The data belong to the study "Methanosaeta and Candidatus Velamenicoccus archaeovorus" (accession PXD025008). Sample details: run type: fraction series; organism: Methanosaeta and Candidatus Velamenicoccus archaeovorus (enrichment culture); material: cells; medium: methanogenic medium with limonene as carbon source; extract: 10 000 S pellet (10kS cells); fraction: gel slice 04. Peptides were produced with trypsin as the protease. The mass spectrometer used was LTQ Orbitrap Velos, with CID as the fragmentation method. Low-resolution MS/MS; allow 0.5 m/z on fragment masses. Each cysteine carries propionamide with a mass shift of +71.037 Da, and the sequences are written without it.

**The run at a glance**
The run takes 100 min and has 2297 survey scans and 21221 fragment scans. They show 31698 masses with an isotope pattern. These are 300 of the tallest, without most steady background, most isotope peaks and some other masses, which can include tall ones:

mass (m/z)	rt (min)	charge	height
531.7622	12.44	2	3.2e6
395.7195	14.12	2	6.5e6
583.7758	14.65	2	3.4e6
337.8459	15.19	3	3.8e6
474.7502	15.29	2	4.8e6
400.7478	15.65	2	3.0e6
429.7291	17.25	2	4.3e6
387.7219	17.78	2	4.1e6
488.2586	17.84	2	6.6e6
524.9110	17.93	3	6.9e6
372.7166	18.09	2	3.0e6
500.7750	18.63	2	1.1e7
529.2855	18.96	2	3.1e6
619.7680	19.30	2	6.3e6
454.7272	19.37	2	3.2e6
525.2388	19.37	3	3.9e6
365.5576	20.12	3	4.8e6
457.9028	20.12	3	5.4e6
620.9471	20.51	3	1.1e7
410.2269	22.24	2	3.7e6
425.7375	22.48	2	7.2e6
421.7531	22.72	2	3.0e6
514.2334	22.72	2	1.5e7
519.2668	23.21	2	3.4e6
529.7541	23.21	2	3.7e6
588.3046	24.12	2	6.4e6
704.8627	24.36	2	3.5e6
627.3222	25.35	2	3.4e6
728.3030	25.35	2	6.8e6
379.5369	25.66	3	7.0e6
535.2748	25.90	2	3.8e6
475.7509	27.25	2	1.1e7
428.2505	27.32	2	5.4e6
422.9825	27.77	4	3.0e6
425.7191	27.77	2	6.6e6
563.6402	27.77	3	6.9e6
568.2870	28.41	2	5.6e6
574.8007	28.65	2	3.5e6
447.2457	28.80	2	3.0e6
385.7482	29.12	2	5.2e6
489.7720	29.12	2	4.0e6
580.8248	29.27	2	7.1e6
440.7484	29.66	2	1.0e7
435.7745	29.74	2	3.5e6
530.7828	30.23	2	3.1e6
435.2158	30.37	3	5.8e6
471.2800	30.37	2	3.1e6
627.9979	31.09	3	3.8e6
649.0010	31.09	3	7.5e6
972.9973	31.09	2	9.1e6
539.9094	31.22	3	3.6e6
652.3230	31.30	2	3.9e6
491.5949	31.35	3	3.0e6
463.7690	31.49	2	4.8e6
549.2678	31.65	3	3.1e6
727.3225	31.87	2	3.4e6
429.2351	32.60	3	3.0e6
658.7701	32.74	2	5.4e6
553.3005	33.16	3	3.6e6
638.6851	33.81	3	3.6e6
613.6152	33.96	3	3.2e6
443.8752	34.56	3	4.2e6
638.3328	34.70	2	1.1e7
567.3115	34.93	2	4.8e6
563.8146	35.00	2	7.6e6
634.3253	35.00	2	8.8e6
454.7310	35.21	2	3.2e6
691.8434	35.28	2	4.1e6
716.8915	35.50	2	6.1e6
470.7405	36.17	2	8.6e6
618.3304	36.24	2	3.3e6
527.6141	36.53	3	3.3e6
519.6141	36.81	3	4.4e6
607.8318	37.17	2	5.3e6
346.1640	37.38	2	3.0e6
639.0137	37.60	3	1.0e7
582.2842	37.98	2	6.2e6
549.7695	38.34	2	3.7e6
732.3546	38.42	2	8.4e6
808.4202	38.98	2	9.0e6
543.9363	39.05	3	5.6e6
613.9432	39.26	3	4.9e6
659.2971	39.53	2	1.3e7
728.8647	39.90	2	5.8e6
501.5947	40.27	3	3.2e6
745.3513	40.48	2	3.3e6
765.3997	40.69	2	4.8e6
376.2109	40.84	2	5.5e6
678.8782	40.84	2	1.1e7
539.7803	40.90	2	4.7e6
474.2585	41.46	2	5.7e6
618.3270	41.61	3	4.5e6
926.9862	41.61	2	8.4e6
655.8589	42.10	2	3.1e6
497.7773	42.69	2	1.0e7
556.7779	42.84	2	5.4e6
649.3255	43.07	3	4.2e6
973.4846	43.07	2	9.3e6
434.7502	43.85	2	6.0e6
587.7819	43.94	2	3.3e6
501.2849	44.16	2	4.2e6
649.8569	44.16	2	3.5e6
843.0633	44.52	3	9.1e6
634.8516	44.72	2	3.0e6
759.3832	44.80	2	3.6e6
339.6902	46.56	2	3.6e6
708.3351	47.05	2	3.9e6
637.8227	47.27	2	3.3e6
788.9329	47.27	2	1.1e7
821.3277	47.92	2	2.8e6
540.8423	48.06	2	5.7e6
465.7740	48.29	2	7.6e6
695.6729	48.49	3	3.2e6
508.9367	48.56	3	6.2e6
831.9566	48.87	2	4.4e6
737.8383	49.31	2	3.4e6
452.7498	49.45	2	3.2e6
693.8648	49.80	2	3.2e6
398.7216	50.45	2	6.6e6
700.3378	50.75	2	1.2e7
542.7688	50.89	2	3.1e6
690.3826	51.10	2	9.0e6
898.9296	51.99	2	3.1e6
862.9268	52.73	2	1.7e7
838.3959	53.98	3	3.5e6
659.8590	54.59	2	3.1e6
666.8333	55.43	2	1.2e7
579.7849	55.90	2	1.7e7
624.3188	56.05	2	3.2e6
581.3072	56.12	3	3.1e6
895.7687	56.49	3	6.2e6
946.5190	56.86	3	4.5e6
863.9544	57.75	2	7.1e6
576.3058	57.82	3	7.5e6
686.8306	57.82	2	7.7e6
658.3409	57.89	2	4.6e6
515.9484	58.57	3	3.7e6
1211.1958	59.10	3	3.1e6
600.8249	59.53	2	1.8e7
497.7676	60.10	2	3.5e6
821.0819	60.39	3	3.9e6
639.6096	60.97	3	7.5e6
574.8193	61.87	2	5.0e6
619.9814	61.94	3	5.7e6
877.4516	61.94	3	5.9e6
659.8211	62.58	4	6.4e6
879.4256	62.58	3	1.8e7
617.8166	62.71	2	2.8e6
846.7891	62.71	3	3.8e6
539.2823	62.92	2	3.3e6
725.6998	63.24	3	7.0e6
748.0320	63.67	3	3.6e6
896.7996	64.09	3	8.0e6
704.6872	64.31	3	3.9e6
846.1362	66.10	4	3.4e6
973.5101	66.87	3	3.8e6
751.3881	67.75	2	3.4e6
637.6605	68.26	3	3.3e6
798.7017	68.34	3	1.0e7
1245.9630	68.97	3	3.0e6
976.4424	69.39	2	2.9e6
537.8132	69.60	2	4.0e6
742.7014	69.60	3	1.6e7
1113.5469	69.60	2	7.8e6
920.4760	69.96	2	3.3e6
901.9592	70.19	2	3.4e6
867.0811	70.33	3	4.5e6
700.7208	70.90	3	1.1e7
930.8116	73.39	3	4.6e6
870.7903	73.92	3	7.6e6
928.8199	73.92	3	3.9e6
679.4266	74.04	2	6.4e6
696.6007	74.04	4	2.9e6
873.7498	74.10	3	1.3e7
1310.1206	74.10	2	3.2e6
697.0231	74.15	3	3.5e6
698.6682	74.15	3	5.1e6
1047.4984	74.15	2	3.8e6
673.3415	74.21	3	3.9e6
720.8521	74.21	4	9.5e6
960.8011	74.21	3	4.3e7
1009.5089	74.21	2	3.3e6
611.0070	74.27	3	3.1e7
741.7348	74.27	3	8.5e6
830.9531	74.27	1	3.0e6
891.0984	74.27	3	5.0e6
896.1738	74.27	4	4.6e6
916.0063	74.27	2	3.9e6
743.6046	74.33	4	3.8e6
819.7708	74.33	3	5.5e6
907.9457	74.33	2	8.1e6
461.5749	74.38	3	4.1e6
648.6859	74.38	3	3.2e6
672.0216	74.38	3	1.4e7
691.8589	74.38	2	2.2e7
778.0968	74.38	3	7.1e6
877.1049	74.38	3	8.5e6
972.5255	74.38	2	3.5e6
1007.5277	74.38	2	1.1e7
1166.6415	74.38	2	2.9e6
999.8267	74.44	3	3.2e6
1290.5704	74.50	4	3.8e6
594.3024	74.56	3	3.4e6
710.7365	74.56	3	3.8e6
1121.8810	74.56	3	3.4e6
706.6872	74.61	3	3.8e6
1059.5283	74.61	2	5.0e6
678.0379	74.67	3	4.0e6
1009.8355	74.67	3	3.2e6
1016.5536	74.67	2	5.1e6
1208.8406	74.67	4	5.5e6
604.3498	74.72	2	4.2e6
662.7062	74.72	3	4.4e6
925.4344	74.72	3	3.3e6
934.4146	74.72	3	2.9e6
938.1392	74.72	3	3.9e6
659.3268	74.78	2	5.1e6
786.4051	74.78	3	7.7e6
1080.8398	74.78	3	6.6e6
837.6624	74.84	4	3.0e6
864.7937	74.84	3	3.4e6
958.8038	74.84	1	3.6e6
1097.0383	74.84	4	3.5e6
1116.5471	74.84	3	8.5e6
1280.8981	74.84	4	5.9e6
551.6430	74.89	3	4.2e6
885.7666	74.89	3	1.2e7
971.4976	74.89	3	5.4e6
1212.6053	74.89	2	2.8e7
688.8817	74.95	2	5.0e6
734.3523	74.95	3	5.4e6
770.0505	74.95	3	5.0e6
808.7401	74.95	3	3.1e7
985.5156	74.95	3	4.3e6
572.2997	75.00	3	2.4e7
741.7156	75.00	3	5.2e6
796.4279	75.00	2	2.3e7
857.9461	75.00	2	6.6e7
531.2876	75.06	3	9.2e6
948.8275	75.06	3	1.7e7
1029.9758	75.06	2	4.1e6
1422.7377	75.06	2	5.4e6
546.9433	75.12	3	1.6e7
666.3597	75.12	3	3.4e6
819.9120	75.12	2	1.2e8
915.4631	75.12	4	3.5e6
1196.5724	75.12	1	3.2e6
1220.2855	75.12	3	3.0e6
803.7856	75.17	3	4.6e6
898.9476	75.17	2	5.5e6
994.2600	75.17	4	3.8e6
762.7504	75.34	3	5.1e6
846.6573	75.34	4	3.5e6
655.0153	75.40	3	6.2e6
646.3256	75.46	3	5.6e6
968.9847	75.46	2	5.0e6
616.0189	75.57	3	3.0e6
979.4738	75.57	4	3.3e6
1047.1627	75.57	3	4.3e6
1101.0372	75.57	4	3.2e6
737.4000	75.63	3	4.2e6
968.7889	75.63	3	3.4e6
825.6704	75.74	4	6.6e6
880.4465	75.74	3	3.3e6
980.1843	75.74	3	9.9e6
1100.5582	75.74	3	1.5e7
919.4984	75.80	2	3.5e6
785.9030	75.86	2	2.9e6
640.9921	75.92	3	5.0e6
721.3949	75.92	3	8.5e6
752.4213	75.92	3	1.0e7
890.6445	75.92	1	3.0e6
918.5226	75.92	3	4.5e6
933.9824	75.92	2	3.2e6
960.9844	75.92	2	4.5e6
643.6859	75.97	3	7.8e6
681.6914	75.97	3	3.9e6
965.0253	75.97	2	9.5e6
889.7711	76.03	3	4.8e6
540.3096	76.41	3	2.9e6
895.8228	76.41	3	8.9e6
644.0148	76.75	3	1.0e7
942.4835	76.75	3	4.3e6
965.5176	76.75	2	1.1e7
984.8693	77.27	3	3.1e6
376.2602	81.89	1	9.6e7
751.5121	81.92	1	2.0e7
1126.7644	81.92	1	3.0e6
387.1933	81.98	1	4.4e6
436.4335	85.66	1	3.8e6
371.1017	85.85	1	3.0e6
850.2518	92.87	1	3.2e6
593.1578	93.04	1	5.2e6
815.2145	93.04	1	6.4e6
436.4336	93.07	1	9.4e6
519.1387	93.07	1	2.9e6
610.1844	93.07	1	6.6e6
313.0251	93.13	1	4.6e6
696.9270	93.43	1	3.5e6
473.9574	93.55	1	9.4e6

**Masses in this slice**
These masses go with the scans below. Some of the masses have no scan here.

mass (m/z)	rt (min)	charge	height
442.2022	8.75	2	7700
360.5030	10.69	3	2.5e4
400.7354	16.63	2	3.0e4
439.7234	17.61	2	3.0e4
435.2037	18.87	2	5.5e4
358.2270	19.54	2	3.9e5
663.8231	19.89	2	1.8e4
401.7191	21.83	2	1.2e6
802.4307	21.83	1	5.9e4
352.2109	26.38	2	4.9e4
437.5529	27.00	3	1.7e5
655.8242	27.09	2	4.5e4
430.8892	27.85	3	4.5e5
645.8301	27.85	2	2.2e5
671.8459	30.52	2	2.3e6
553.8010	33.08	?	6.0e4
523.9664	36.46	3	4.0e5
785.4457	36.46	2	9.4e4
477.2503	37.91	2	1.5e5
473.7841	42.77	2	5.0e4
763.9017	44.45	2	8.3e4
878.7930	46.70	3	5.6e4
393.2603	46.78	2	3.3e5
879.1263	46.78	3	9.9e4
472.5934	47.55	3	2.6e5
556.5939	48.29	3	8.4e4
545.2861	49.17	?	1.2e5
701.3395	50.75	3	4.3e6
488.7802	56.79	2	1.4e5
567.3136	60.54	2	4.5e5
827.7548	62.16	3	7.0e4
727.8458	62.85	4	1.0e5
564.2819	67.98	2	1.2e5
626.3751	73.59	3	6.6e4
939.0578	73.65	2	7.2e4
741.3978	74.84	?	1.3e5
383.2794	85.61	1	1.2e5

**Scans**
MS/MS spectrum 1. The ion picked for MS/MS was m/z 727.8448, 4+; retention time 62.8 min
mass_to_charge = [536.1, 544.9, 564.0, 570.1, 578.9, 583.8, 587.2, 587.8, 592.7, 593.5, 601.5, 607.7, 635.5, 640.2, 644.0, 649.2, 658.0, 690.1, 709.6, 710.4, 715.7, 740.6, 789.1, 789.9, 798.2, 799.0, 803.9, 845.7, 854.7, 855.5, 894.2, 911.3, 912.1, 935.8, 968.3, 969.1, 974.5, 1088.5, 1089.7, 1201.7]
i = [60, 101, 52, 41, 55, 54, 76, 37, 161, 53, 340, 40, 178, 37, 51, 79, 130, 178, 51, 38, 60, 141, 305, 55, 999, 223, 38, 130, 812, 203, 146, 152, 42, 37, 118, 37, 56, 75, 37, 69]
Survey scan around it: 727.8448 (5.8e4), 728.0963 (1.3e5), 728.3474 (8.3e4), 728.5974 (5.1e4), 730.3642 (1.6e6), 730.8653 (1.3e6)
Matched peaks:
544.9: b10 2+
601.5: b11 2+
658.0: b12 2+
690.1: y12 2+
715.7: b13 2+
740.6: y13 2+
789.1: y14-H2O 2+
798.2: y14 2+
845.7: y15-H2O 2+
854.7: y15 2+
911.3: y16 2+ or b17 2+
968.3: y17 2+
974.5: b9
1088.5: b10
1089.7: b10 M+1
1201.7: b11
Peptide candidates:
- ADDGHTYTLNLIDTPGHVDFTYEVSK [fairly high]

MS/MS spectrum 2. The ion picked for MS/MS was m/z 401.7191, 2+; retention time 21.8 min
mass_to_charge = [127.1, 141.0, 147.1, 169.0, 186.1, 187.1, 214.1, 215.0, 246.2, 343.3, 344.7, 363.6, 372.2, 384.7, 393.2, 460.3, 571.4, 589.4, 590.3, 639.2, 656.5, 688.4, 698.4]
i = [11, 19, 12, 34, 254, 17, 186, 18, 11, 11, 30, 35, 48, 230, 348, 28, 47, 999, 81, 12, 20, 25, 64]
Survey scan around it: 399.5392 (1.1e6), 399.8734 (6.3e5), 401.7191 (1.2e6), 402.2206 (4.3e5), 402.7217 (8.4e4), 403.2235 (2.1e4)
Matched peaks:
186.1: a2
214.1: b2
246.2: y2
344.7: y6 2+
393.2: precursor-H2O 2+
460.3: y4
571.4: y5-H2O
589.4: y5
590.3: y5 M+1
688.4: y6
Peptide candidates:
- NVEDVVK [high]

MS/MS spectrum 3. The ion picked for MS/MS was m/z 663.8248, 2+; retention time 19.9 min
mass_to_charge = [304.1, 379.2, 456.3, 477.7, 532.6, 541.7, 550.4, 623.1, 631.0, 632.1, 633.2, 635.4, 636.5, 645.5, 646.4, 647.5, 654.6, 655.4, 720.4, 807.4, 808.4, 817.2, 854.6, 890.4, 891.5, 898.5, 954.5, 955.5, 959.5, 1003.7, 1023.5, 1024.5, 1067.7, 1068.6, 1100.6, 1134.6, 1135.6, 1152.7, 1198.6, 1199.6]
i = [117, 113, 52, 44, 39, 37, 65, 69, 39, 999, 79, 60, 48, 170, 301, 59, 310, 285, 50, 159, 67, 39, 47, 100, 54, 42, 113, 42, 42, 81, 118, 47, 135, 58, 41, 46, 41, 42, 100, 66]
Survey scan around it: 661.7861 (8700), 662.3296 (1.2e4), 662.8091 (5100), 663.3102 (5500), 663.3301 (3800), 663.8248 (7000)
Matched peaks:
304.1: y2
477.7: y8 2+
654.6: precursor-H2O 2+
720.4: y6
807.4: y7
808.4: y7 M+1
954.5: y8
955.5: y8 M+1
1023.5: b9
1024.5: b9 M+1
1067.7: y9
1068.6: y9 M+1
1134.6: b10-H2O
1152.7: b10
1198.6: y10
1199.6: y10 M+1
Peptide candidates:
- KMIM[Oxidation]SSSLEER [high]

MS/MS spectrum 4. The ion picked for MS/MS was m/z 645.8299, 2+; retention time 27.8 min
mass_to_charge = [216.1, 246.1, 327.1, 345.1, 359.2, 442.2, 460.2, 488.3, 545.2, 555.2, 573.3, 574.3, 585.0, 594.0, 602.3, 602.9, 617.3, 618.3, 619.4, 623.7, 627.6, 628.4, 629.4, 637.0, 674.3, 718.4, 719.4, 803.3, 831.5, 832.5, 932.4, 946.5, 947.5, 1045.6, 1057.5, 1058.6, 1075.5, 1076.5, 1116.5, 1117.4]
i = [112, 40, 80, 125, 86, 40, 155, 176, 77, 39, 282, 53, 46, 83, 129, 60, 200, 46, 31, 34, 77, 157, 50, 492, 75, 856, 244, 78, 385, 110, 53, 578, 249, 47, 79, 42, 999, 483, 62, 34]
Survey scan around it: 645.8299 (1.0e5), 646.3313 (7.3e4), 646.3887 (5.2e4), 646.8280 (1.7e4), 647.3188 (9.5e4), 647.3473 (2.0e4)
Matched peaks:
216.1: b2
246.1: y2
327.1: b3-H2O
345.1: b3
359.2: y3
442.2: b4-H2O
460.2: b4
488.3: y4
545.2: a5
555.2: b5-H2O
573.3: b5
574.3: b5 M+1
602.3: y10 2+
617.3: y5
618.3: y5 M+1
637.0: precursor-H2O 2+
674.3: b6
718.4: y6
719.4: y6 M+1
803.3: b7
831.5: y7
832.5: y7 M+1
932.4: b8
946.5: y8
947.5: y8 M+1
1045.6: b9
1057.5: y9-H2O
1075.5: y9
1076.5: y9 M+1
1116.5: b10
1117.4: b10 M+1
Peptide candidates:
- SKEDITEEIAR [high]

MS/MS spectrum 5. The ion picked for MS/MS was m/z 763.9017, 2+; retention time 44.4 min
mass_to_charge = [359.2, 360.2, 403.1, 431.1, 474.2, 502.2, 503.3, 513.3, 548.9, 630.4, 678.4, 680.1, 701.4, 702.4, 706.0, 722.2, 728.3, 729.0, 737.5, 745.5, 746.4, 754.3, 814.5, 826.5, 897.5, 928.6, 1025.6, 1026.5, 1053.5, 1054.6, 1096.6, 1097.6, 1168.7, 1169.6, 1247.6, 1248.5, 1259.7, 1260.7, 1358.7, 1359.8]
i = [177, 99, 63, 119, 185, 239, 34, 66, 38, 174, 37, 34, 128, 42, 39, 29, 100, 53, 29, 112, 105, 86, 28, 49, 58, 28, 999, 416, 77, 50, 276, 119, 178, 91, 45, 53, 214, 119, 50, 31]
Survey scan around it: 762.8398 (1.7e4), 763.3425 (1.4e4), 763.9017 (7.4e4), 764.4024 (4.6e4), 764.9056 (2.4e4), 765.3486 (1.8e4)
Matched peaks: nothing assigned
Peptide candidates: not identified

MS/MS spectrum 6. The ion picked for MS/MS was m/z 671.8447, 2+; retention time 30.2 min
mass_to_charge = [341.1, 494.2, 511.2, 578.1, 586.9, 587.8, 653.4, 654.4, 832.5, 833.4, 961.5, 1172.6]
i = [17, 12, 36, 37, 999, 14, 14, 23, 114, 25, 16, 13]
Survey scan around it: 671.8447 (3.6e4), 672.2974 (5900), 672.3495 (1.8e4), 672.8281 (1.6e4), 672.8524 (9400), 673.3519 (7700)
Matched peaks:
494.2: b5-NH3
511.2: b5
586.9: y11 2+
832.5: y8
833.4: y8 M+1
961.5: y9
1172.6: y11
Peptide candidates:
- GLPNEPSTSEALK [fairly high]

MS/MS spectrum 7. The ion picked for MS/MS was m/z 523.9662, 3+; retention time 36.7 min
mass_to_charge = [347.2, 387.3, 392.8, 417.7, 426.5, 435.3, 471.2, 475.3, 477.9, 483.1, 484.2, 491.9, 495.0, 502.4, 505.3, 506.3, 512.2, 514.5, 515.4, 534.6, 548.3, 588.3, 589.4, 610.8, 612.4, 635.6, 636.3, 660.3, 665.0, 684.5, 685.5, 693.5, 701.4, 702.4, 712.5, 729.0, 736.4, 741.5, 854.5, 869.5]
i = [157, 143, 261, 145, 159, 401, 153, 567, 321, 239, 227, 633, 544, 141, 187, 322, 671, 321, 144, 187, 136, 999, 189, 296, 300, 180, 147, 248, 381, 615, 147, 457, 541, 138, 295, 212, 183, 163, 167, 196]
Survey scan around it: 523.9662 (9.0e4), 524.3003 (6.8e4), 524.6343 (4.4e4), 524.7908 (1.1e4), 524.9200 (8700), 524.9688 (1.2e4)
Matched peaks:
347.2: y3
426.5: b7-H2O 2+
435.3: b7 2+
475.3: y4
491.9: b8 2+
548.3: b9 2+
588.3: y5
589.4: y5 M+1
612.4: b5 or b10 2+
665.0: y11 2+
701.4: y6
702.4: y6 M+1
712.5: b12 2+
729.0: y12 2+
741.5: b6
869.5: b7
Peptide candidates:
- LKEIQEQLIQAEK [high]

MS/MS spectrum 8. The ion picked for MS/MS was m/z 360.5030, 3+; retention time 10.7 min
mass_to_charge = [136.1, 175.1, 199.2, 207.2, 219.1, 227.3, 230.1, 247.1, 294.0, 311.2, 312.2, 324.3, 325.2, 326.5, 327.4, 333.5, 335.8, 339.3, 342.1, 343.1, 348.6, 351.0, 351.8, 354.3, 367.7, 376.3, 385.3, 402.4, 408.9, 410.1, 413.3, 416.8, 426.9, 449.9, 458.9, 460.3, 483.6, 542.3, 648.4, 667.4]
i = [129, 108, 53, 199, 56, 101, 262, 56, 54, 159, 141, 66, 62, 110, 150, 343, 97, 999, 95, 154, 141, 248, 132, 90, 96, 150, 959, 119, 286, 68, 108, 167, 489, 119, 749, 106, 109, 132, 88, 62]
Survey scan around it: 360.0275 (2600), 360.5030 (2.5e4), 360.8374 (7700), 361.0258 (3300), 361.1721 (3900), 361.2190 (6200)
Matched peaks:
136.1: Y immonium
175.1: y1
207.2: y3 2+
311.2: b2
312.2: y2
335.8: y5 2+
385.3: y6 2+
410.1: b3
413.3: y3
449.9: y7-H2O 2+
458.9: y7 2+
542.3: y4
667.4: b5
Peptide candidates:
- YM[Oxidation]VQETHR [high]

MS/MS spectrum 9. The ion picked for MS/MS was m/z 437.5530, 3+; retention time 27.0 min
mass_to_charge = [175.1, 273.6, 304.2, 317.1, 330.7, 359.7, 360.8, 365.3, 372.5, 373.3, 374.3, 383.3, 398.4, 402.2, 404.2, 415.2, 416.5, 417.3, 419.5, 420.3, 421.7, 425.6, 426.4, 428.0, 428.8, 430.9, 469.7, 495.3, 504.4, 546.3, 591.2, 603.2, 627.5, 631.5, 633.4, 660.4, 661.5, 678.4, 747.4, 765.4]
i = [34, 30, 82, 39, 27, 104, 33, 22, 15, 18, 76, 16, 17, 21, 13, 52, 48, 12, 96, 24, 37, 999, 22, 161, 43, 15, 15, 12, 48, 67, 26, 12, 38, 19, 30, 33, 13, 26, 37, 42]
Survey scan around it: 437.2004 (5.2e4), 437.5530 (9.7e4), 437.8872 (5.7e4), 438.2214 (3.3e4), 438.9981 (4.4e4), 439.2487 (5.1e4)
Matched peaks:
175.1: y1
304.2: y2
374.3: b7-H2O 2+
415.2: y3-H2O
546.3: y4
633.4: y5
660.4: b6-H2O
661.5: b6-H2O M+1
678.4: b6
747.4: b7-H2O
765.4: b7
Peptide candidates:
- KMIMSSSLEER [high]

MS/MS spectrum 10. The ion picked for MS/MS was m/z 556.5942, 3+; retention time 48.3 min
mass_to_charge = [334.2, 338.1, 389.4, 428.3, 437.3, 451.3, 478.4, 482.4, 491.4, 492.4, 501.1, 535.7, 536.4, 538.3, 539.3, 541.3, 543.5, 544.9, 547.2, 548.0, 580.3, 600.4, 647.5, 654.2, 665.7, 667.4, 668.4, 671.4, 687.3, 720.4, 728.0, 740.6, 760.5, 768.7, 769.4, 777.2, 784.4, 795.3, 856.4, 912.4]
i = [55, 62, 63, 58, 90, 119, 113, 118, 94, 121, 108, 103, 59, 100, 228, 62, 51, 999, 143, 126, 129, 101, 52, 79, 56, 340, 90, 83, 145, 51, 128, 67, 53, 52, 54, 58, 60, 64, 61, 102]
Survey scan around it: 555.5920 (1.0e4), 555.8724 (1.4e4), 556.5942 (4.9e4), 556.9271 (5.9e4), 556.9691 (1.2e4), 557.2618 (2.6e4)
Matched peaks: nothing assigned
Peptide candidates: no confident match

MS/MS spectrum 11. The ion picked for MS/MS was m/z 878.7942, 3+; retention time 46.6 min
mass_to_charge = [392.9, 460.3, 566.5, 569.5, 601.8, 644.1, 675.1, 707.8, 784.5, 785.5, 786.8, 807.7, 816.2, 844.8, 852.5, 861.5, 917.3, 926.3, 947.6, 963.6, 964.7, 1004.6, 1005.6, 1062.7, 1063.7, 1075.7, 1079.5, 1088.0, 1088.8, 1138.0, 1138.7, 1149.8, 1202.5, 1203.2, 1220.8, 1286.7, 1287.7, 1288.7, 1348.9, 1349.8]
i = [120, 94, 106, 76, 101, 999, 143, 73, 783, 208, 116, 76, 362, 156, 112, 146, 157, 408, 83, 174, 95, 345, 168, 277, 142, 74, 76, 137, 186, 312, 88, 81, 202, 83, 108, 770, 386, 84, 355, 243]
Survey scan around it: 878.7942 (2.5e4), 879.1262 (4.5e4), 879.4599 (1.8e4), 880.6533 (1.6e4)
Matched peaks:
392.9: y7 2+
460.3: y4
569.5: b5
644.1: y12 2+
675.1: b13 2+
707.8: y13 2+
784.5: y7
785.5: y7 M+1
786.8: y15 2+
816.2: b16 2+
844.8: b17 2+
917.3: b18-H2O 2+
926.3: b18 2+
947.6: y8
963.6: b9
964.7: b9 M+1
1004.6: y9
1005.6: y9 M+1
1062.7: b10
1063.7: b10 M+1
1075.7: y10
1088.0: b21 2+
1138.0: b22 2+
1149.8: b11
1202.5: b23 2+
1220.8: b12
1286.7: y12
1287.7: y12 M+1
1348.9: b13
1349.8: b13 M+1
Peptide candidates:
- RLVSLSSGYVSAQPNAGYPQVVEGR [high]

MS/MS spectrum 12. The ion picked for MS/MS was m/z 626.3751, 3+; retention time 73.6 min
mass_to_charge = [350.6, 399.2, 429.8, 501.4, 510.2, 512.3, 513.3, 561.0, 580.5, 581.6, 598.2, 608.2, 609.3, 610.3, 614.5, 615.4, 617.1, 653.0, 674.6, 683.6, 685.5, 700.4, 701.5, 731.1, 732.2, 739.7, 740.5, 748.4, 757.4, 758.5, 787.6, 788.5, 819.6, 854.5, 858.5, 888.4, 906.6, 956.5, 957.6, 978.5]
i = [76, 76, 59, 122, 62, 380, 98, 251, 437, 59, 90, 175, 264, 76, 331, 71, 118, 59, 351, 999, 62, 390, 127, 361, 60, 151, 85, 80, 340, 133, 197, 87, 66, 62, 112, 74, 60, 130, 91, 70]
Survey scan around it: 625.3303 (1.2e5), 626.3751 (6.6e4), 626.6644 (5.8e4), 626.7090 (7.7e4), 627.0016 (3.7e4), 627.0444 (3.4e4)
Matched peaks:
350.6: y6 2+
399.2: b4
429.8: y8 2+
501.4: b10-H2O 2+
512.3: b5
513.3: b5 M+1
561.0: b11 2+
580.5: b12-H2O 2+
609.3: b6
610.3: b6 M+1
674.6: y13-H2O 2+
683.6: y13 2+
700.4: y6
701.5: y6 M+1
757.4: y7
758.5: y7 M+1
787.6: y15-H2O 2+
819.6: b8
858.5: y8
888.4: b9-H2O
906.6: b9
Peptide candidates:
- VN[Deamidated]AIIPPLSLTGPTLTIR [fairly high]

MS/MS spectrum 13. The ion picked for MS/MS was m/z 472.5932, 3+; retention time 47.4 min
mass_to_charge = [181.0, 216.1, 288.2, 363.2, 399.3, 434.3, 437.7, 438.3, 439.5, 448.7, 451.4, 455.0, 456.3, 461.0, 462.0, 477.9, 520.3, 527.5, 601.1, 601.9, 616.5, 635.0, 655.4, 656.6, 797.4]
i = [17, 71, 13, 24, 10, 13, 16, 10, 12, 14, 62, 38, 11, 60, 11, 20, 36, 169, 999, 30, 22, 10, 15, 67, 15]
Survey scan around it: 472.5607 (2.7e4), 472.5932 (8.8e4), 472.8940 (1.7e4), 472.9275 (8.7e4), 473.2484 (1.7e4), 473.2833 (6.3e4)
Matched peaks:
216.1: b2
363.2: b3
527.5: y9 2+
601.1: y10 2+
Peptide candidates:
- SQFVSLVTHELR [high]

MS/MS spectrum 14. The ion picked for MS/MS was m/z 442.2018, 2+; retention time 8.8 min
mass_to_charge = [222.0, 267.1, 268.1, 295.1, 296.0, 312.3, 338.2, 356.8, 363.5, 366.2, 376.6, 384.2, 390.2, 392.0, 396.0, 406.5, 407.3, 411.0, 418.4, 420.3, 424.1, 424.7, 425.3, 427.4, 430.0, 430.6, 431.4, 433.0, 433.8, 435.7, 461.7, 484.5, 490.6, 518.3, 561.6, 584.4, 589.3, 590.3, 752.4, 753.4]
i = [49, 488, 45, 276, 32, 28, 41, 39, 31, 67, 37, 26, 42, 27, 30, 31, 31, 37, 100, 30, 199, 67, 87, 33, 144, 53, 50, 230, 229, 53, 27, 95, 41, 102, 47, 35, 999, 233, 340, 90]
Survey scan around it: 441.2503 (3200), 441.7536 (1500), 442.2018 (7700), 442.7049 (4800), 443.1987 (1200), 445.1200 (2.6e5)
Matched peaks:
267.1: a2
295.1: b2
338.2: a3
366.2: b3
390.2: y3
518.3: y4
589.3: y5
752.4: y6
753.4: y6 M+1
Peptide candidates:
- MYAQNEK [medium]

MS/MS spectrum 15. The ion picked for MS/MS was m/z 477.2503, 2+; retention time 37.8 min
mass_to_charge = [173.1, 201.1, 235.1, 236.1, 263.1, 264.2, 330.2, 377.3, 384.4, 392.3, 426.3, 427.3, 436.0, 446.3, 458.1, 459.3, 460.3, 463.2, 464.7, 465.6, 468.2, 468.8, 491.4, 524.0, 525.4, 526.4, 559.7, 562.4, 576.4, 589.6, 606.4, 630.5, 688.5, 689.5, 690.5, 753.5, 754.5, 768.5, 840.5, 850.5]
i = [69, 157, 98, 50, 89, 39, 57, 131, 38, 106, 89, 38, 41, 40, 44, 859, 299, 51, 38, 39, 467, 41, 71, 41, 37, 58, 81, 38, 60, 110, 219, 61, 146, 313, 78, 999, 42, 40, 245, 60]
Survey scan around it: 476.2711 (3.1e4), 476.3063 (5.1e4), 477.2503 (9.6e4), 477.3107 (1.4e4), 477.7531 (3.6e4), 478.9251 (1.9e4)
Matched peaks:
173.1: a2
201.1: b2
330.2: b3-H2O
377.3: y7 2+
392.3: y4
463.2: b4
468.2: precursor-H2O 2+
491.4: y5
562.4: b5
606.4: y6
753.5: y7
754.5: y7 M+1
840.5: y8
Peptide candidates:
- LSFDVTSGK [high]

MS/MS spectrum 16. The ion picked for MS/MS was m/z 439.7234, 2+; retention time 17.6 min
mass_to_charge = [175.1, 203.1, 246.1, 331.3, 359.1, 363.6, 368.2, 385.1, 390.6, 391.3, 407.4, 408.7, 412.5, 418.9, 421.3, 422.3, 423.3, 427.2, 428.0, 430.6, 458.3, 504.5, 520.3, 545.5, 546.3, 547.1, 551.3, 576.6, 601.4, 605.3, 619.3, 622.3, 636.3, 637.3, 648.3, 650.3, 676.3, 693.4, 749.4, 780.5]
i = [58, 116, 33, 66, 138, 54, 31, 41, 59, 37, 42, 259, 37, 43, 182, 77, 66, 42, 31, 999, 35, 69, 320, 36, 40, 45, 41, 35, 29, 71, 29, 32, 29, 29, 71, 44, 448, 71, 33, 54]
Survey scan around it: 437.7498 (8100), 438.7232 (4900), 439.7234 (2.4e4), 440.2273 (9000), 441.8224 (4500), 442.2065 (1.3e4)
Matched peaks:
203.1: b2
359.1: b4
421.3: y3
430.6: precursor-H2O 2+
458.3: b5
520.3: y4
619.3: y5
676.3: y6
Peptide candidates:
- TTGVVMDR [high]

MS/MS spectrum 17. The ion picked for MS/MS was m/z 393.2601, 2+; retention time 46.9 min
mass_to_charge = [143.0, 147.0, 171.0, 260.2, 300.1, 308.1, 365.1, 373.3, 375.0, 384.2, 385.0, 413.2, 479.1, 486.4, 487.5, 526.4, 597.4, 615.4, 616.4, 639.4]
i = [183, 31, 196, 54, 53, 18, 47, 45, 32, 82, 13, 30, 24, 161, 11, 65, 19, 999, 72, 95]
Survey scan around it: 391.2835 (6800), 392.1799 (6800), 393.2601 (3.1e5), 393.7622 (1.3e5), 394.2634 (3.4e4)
Matched peaks:
143.0: a2
147.0: y1
171.0: b2
260.2: y2
300.1: b3
373.3: y3
384.2: precursor-H2O 2+
413.2: b4
486.4: y4
487.5: y4 M+1
526.4: b5
597.4: y5-H2O
615.4: y5
616.4: y5 M+1
639.4: b6
Peptide candidates:
- LGELLIK [low]
- GLELILK [very low]
- GLELLIK [very low]

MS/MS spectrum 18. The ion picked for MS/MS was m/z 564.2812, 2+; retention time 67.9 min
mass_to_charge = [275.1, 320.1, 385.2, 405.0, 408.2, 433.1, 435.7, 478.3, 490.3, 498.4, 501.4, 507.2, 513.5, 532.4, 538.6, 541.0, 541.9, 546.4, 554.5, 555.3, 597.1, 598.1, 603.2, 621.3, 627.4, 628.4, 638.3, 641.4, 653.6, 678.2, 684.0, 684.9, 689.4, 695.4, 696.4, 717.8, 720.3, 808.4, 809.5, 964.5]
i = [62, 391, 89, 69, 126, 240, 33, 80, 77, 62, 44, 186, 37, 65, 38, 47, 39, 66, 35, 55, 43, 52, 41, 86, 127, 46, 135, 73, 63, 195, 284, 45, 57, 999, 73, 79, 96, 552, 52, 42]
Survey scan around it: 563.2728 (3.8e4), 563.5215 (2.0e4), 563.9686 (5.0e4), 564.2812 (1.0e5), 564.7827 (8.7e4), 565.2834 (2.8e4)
Matched peaks:
320.1: b3
408.2: y3
433.1: b4
478.3: y8 2+
507.2: y4 or y9 2+
555.3: precursor-H2O 2+
603.2: b6-H2O
621.3: b6
638.3: y5
678.2: y6-NH3
695.4: y6
696.4: y6 M+1
720.3: b7
808.4: y7
809.5: y7 M+1
964.5: b9-NH3
Peptide candidates:
- DGFLGMVNFK [high]

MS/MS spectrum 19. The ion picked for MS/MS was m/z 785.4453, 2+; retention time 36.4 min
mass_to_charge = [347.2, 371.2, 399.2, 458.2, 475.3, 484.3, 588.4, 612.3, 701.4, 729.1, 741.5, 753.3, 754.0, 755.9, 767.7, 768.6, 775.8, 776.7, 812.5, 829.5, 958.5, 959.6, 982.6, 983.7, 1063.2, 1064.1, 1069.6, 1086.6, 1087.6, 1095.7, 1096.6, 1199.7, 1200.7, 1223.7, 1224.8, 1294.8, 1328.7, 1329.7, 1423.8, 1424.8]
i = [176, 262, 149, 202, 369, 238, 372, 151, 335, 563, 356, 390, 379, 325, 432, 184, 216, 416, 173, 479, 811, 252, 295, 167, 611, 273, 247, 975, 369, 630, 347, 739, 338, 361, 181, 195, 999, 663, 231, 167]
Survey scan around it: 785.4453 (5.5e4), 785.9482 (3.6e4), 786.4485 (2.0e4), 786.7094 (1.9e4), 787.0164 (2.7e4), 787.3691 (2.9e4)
The same neutral mass as scan 7, in a different charge state and at about the same time. Recurring here: scan 7's b6, y3, y4, y5, y6 and y12 2+.
Matched peaks:
347.2: y3
371.2: b3
458.2: y4-NH3
475.3: y4
484.3: b4
588.4: y5
612.3: b5
701.4: y6
729.1: y12 2+
741.5: b6
776.7: precursor-H2O 2+
812.5: y7-NH3
829.5: y7
958.5: y8
959.6: y8 M+1
982.6: b8
983.7: b8 M+1
1069.6: y9-NH3
1086.6: y9
1087.6: y9 M+1
1095.7: b9
1096.6: b9 M+1
1199.7: y10
1200.7: y10 M+1
1223.7: b10
1224.8: b10 M+1
1294.8: b11
1328.7: y11
1329.7: y11 M+1
1423.8: b12
1424.8: b12 M+1
Peptide candidates:
- LKEIQEQLIQAEK [high]

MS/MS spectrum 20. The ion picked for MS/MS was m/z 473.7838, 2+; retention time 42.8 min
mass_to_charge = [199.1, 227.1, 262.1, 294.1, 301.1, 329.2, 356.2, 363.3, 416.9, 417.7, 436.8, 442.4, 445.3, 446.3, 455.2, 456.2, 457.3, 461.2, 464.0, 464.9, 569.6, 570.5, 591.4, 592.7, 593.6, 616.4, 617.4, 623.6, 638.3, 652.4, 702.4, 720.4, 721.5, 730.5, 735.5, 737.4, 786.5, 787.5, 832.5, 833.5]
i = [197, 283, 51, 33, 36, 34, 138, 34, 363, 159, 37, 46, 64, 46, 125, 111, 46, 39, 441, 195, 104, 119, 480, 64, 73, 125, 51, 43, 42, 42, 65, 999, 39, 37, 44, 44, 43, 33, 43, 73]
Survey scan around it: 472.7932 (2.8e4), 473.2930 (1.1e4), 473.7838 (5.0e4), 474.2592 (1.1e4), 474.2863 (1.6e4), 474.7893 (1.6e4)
Matched peaks: nothing assigned
Peptide candidates: none found

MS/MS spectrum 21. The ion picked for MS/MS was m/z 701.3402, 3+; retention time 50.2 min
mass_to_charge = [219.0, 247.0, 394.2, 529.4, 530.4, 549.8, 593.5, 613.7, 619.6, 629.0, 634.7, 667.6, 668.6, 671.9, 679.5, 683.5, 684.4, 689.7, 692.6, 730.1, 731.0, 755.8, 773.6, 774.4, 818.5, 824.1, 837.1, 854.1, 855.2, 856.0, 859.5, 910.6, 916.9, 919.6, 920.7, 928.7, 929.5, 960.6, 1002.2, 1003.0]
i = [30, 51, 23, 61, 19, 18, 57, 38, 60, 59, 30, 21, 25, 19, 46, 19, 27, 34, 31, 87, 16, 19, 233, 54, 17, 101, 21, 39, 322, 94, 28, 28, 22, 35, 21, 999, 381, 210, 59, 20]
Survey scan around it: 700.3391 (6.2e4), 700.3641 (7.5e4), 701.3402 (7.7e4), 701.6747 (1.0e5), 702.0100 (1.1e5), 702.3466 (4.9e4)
Matched peaks:
219.0: a2
247.0: b2
593.5: y12 2+
629.0: y13 2+
679.5: y14 2+
730.1: y15 2+
773.6: y16 2+
855.2: y17 2+
910.6: y9
928.7: y18 2+
1002.2: y19 2+
Peptide candidates:
- VFFYSTTAGAFGANAEGHVR [high]

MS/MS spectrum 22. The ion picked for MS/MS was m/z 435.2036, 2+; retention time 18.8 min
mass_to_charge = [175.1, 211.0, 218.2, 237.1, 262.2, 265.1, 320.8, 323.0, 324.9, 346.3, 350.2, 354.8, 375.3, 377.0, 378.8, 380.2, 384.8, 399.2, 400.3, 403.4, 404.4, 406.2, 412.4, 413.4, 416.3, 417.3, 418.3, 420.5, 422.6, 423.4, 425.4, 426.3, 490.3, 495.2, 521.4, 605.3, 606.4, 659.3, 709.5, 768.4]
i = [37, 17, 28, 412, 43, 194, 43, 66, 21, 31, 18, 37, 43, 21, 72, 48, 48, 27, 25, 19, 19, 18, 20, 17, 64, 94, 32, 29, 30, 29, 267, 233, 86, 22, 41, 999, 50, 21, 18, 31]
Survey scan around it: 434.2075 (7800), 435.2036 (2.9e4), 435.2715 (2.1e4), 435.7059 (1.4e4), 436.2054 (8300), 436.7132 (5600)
Matched peaks:
175.1: y1
237.1: a2
262.2: y2
265.1: b2
375.3: y3
380.2: b3
384.8: y6 2+
490.3: y4
495.2: b4
605.3: y5
606.4: y5 M+1
768.4: y6
Peptide candidates:
- TYDDISR [high]

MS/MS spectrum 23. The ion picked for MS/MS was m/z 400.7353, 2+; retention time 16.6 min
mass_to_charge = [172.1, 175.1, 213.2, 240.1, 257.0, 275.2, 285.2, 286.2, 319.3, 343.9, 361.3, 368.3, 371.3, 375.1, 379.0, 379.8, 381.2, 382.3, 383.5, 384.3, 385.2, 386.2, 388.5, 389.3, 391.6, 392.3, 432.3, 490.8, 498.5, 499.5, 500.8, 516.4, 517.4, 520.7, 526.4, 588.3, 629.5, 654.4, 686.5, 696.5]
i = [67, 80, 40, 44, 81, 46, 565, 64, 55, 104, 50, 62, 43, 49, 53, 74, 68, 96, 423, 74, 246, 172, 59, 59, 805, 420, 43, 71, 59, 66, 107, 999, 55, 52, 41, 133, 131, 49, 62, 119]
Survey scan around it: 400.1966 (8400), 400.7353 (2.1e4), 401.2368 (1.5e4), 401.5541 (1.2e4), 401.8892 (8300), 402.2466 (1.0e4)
Matched peaks:
172.1: b2
275.2: y2
285.2: b3
343.9: y6 2+
381.2: b4-NH3
385.2: y3-H2O
391.6: precursor-H2O 2+
516.4: y4
517.4: y4 M+1
526.4: b5
629.5: y5
654.4: b6
686.5: y6
Peptide candidates:
- NGLLQQK [fairly high]

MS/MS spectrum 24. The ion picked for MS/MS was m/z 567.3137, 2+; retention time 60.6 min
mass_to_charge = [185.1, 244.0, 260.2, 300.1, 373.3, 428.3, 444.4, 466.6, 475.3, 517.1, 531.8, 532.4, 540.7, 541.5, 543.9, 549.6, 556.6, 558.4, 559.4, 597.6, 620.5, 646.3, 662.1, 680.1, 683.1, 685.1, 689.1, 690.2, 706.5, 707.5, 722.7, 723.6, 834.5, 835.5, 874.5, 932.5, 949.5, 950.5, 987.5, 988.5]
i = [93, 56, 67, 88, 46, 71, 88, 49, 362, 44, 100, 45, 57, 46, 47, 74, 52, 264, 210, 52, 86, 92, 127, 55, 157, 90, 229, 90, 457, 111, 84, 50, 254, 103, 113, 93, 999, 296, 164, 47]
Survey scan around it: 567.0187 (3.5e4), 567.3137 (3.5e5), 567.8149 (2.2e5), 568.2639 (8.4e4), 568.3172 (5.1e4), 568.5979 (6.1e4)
Matched peaks:
185.1: b2
260.2: y2
300.1: b3
373.3: y3
428.3: b4
444.4: y4
475.3: y8 2+
531.8: y9 2+
558.4: precursor-H2O 2+
559.4: y5
706.5: y6
707.5: y6 M+1
834.5: y7
835.5: y7 M+1
874.5: b8
932.5: y8-NH3
949.5: y8
950.5: y8 M+1
987.5: b9
988.5: b9 M+1
Peptide candidates:
- ALDQFDALLK [high]

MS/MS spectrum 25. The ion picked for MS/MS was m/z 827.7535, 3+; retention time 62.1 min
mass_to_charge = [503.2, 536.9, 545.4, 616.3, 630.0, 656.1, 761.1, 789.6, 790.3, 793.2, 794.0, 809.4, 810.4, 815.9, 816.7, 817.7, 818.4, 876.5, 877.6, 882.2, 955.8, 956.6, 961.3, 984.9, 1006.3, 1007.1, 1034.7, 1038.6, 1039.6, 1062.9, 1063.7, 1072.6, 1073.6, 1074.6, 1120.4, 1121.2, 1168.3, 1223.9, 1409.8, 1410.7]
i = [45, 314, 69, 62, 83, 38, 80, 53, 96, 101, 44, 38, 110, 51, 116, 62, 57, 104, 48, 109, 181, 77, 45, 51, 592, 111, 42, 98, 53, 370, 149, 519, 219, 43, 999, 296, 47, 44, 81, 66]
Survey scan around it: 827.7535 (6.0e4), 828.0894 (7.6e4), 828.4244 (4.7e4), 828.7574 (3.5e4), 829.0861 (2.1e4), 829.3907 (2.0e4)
Matched peaks:
536.9: y9 2+
545.4: y4
630.0: y11 2+
656.1: b11 2+
761.1: y13 2+
789.6: y6
876.5: y7
877.6: y7 M+1
882.2: y15 2+
955.8: y16 2+
1006.3: y17 2+
1062.9: y18 2+
1072.6: y9
1073.6: y9 M+1
1120.4: y19 2+
1168.3: b20 2+
1223.9: b10
1409.8: b12
1410.7: b12 M+1
Peptide candidates:
- NKDITFELFDSVPVSEDERIK [high]

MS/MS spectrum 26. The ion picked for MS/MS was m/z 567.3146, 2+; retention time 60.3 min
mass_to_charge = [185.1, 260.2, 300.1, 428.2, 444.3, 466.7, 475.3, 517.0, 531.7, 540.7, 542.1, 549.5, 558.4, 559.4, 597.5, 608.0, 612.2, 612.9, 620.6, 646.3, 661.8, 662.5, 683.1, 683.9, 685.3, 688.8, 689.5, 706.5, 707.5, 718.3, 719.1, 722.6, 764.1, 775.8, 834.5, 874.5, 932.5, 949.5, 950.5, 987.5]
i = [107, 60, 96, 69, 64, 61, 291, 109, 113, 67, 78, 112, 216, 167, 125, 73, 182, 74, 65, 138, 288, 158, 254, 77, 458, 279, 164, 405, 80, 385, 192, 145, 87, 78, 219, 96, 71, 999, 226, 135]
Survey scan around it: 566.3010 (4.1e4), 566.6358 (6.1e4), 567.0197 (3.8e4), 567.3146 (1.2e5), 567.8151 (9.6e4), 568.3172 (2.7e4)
Same precursor as scan 24 and at about the same time. Recurring here: scan 24's b9, y2, y4, y5, y6, y7, y8 and y8 2+.
Matched peaks:
185.1: b2
260.2: y2
300.1: b3
428.2: b4
444.3: y4
475.3: y8 2+
558.4: precursor-H2O 2+
559.4: y5
689.5: y6-NH3
706.5: y6
707.5: y6 M+1
834.5: y7
874.5: b8
932.5: y8-NH3
949.5: y8
950.5: y8 M+1
987.5: b9
Peptide candidates:
- ALDQFDALLK [high]

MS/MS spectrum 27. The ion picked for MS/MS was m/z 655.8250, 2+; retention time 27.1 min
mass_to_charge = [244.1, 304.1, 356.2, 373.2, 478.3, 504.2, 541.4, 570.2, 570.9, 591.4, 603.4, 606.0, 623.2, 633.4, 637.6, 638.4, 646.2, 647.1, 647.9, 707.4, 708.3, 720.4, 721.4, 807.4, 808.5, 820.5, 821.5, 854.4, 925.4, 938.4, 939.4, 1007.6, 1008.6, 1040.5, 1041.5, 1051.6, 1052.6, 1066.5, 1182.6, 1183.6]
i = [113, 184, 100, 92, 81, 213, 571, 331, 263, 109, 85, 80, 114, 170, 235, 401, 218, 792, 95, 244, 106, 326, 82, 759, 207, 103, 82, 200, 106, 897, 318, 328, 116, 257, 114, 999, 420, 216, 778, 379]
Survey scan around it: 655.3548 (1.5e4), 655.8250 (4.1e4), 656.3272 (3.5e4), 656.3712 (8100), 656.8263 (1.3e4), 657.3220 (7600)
Against scan 3, this peptide measures about 16.00 Da lighter. Shared peaks include that scan's y2, y6 and y7. Moved by the same mass: that scan's b9 to 1007.6, y8 to 938.4, y9 to 1051.6, y10 to 1182.6.
Matched peaks:
304.1: y2
356.2: b3-NH3
373.2: b3
504.2: b4
591.4: b5
633.4: y5
647.1: precursor-H2O 2+
720.4: y6
721.4: y6 M+1
807.4: y7
808.5: y7 M+1
938.4: y8
939.4: y8 M+1
1007.6: b9
1008.6: b9 M+1
1051.6: y9
1052.6: y9 M+1
1182.6: y10
1183.6: y10 M+1
Peptide candidates:
- KMIMSSSLEER [high]

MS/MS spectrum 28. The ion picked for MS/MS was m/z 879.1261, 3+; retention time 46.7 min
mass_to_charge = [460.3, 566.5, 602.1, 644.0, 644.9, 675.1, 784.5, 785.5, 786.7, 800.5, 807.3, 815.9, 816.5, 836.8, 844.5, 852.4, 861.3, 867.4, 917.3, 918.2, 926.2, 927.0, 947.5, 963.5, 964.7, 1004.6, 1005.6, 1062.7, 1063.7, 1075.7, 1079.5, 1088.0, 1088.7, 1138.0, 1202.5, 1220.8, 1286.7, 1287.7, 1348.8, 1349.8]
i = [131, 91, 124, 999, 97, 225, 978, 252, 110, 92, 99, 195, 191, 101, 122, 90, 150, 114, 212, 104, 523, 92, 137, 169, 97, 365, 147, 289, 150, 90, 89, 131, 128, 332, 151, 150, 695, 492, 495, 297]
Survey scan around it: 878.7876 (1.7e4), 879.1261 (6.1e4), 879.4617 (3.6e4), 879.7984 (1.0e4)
Matched peaks:
460.3: y4
602.1: b12-H2O 2+
644.0: y12 2+
675.1: b13 2+
784.5: y7
785.5: y7 M+1
800.5: b8
815.9: b16 2+
836.8: y16 2+
844.5: b17 2+
926.2: b18 2+
947.5: y8
963.5: b9
964.7: b9 M+1
1004.6: y9
1005.6: y9 M+1
1062.7: b10
1063.7: b10 M+1
1075.7: y10
1088.0: b21 2+
1138.0: b22 2+
1202.5: b23 2+
1220.8: b12
1286.7: y12
1287.7: y12 M+1
1348.8: b13
1349.8: b13 M+1
Peptide candidates:
- RLVSLSSGYVSAQPNAGYPQVVEGR at M+1 [high]

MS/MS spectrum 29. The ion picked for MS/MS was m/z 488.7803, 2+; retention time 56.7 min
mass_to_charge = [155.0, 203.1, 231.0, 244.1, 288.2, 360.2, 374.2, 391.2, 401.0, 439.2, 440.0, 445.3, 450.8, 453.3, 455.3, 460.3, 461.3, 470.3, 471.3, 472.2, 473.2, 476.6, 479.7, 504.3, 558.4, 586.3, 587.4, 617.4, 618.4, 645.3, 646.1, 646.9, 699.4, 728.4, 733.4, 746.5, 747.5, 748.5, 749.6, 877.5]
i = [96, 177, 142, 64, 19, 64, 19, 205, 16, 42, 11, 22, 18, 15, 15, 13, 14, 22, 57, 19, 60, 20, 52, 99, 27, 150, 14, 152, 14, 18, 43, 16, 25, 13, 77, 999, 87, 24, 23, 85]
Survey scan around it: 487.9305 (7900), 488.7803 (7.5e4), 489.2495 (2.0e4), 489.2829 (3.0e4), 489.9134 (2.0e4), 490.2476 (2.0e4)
Matched peaks:
203.1: a2
231.0: b2
244.1: y2
360.2: b3
391.2: y3
439.2: y7 2+
445.3: a4
473.2: b4
479.7: precursor-H2O 2+
504.3: y4
558.4: a5
586.3: b5
587.4: b5 M+1
617.4: y5
618.4: y5 M+1
733.4: b6
746.5: y6
747.5: y6 M+1
877.5: y7
Peptide candidates:
- VMELLFPK [high]

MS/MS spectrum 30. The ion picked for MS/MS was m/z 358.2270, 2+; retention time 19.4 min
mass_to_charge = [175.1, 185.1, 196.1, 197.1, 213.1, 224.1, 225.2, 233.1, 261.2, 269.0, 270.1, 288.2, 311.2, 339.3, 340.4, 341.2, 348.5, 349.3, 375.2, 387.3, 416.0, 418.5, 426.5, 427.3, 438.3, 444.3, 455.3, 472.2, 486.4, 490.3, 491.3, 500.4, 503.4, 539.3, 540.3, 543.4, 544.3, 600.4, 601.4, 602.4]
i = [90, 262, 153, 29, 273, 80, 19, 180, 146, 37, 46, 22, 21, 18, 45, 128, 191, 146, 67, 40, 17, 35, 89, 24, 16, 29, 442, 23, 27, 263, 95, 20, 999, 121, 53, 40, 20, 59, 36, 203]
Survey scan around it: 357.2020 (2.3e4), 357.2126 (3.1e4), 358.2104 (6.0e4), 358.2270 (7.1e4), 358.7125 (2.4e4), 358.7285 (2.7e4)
Matched peaks:
175.1: y1
185.1: a2
196.1: b2-NH3
213.1: b2
224.1: y4 2+
288.2: y2
341.2: b4
375.2: y3
503.4: y5
602.4: y6
Peptide candidates:
- LVGASIR [fairly high]

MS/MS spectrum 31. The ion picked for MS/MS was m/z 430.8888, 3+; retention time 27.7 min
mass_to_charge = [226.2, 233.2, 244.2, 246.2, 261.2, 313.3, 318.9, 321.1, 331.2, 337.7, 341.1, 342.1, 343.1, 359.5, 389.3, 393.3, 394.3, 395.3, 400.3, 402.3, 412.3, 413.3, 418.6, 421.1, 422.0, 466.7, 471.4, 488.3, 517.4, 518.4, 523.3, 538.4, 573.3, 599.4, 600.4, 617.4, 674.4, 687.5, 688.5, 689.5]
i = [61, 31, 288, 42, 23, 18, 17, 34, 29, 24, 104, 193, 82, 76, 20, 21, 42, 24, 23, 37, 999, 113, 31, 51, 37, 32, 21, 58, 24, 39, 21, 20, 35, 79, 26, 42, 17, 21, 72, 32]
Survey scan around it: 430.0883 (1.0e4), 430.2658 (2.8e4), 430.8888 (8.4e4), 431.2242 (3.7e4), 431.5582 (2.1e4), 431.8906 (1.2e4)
The same neutral mass as scan 4, at another charge and at about the same time. The peaks in common include scan 4's b5, b6, y2, y4 and y5.
Matched peaks:
246.2: y2
337.7: b6 2+
466.7: b8 2+
488.3: y4
523.3: b9 2+
538.4: y9 2+
573.3: b5
617.4: y5
674.4: b6
Peptide candidates:
- SKEDITEEIAR [high]

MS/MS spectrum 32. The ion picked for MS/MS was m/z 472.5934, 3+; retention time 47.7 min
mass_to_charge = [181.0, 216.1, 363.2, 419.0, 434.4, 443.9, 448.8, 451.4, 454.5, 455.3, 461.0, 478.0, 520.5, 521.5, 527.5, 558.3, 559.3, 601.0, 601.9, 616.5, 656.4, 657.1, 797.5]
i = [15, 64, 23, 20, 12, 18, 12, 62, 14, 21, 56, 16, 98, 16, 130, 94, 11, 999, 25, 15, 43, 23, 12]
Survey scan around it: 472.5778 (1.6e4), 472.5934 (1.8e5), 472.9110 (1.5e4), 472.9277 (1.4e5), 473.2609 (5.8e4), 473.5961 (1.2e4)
Same precursor as scan 13 and at about the same time. Recurring here: that scan's b2, b3, y9 2+ and y10 2+.
Matched peaks:
216.1: b2
363.2: b3
527.5: y9 2+
601.0: y10 2+
Peptide candidates:
- SQFVSLVTHELR [fairly high]

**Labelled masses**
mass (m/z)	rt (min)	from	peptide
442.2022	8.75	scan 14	MYAQNEK (uncertain)
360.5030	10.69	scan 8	YM[Oxidation]VQETHR
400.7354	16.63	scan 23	NGLLQQK
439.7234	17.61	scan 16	TTGVVMDR
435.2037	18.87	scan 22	TYDDISR
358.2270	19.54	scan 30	LVGASIR
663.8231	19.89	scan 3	KMIM[Oxidation]SSSLEER
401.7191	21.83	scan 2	NVEDVVK
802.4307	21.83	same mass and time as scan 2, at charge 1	NVEDVVK
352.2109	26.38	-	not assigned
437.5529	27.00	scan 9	KMIMSSSLEER
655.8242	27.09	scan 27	KMIMSSSLEER
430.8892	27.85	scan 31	SKEDITEEIAR
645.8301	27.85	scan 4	SKEDITEEIAR
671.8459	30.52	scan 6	GLPNEPSTSEALK
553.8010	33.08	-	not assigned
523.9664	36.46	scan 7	LKEIQEQLIQAEK
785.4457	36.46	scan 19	LKEIQEQLIQAEK
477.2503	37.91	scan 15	LSFDVTSGK
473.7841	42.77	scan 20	not assigned
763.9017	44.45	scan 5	not assigned
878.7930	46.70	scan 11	RLVSLSSGYVSAQPNAGYPQVVEGR
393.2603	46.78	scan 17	LGELLIK (uncertain)
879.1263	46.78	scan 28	RLVSLSSGYVSAQPNAGYPQVVEGR at M+1
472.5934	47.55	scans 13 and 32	SQFVSLVTHELR
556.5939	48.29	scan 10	not assigned
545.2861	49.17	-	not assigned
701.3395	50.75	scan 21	VFFYSTTAGAFGANAEGHVR
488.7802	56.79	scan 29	VMELLFPK
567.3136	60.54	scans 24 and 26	ALDQFDALLK
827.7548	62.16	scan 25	NKDITFELFDSVPVSEDERIK
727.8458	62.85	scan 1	ADDGHTYTLNLIDTPGHVDFTYEVSK
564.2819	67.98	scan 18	DGFLGMVNFK
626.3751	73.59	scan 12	VN[Deamidated]AIIPPLSLTGPTLTIR
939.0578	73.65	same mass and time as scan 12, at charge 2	VN[Deamidated]AIIPPLSLTGPTLTIR
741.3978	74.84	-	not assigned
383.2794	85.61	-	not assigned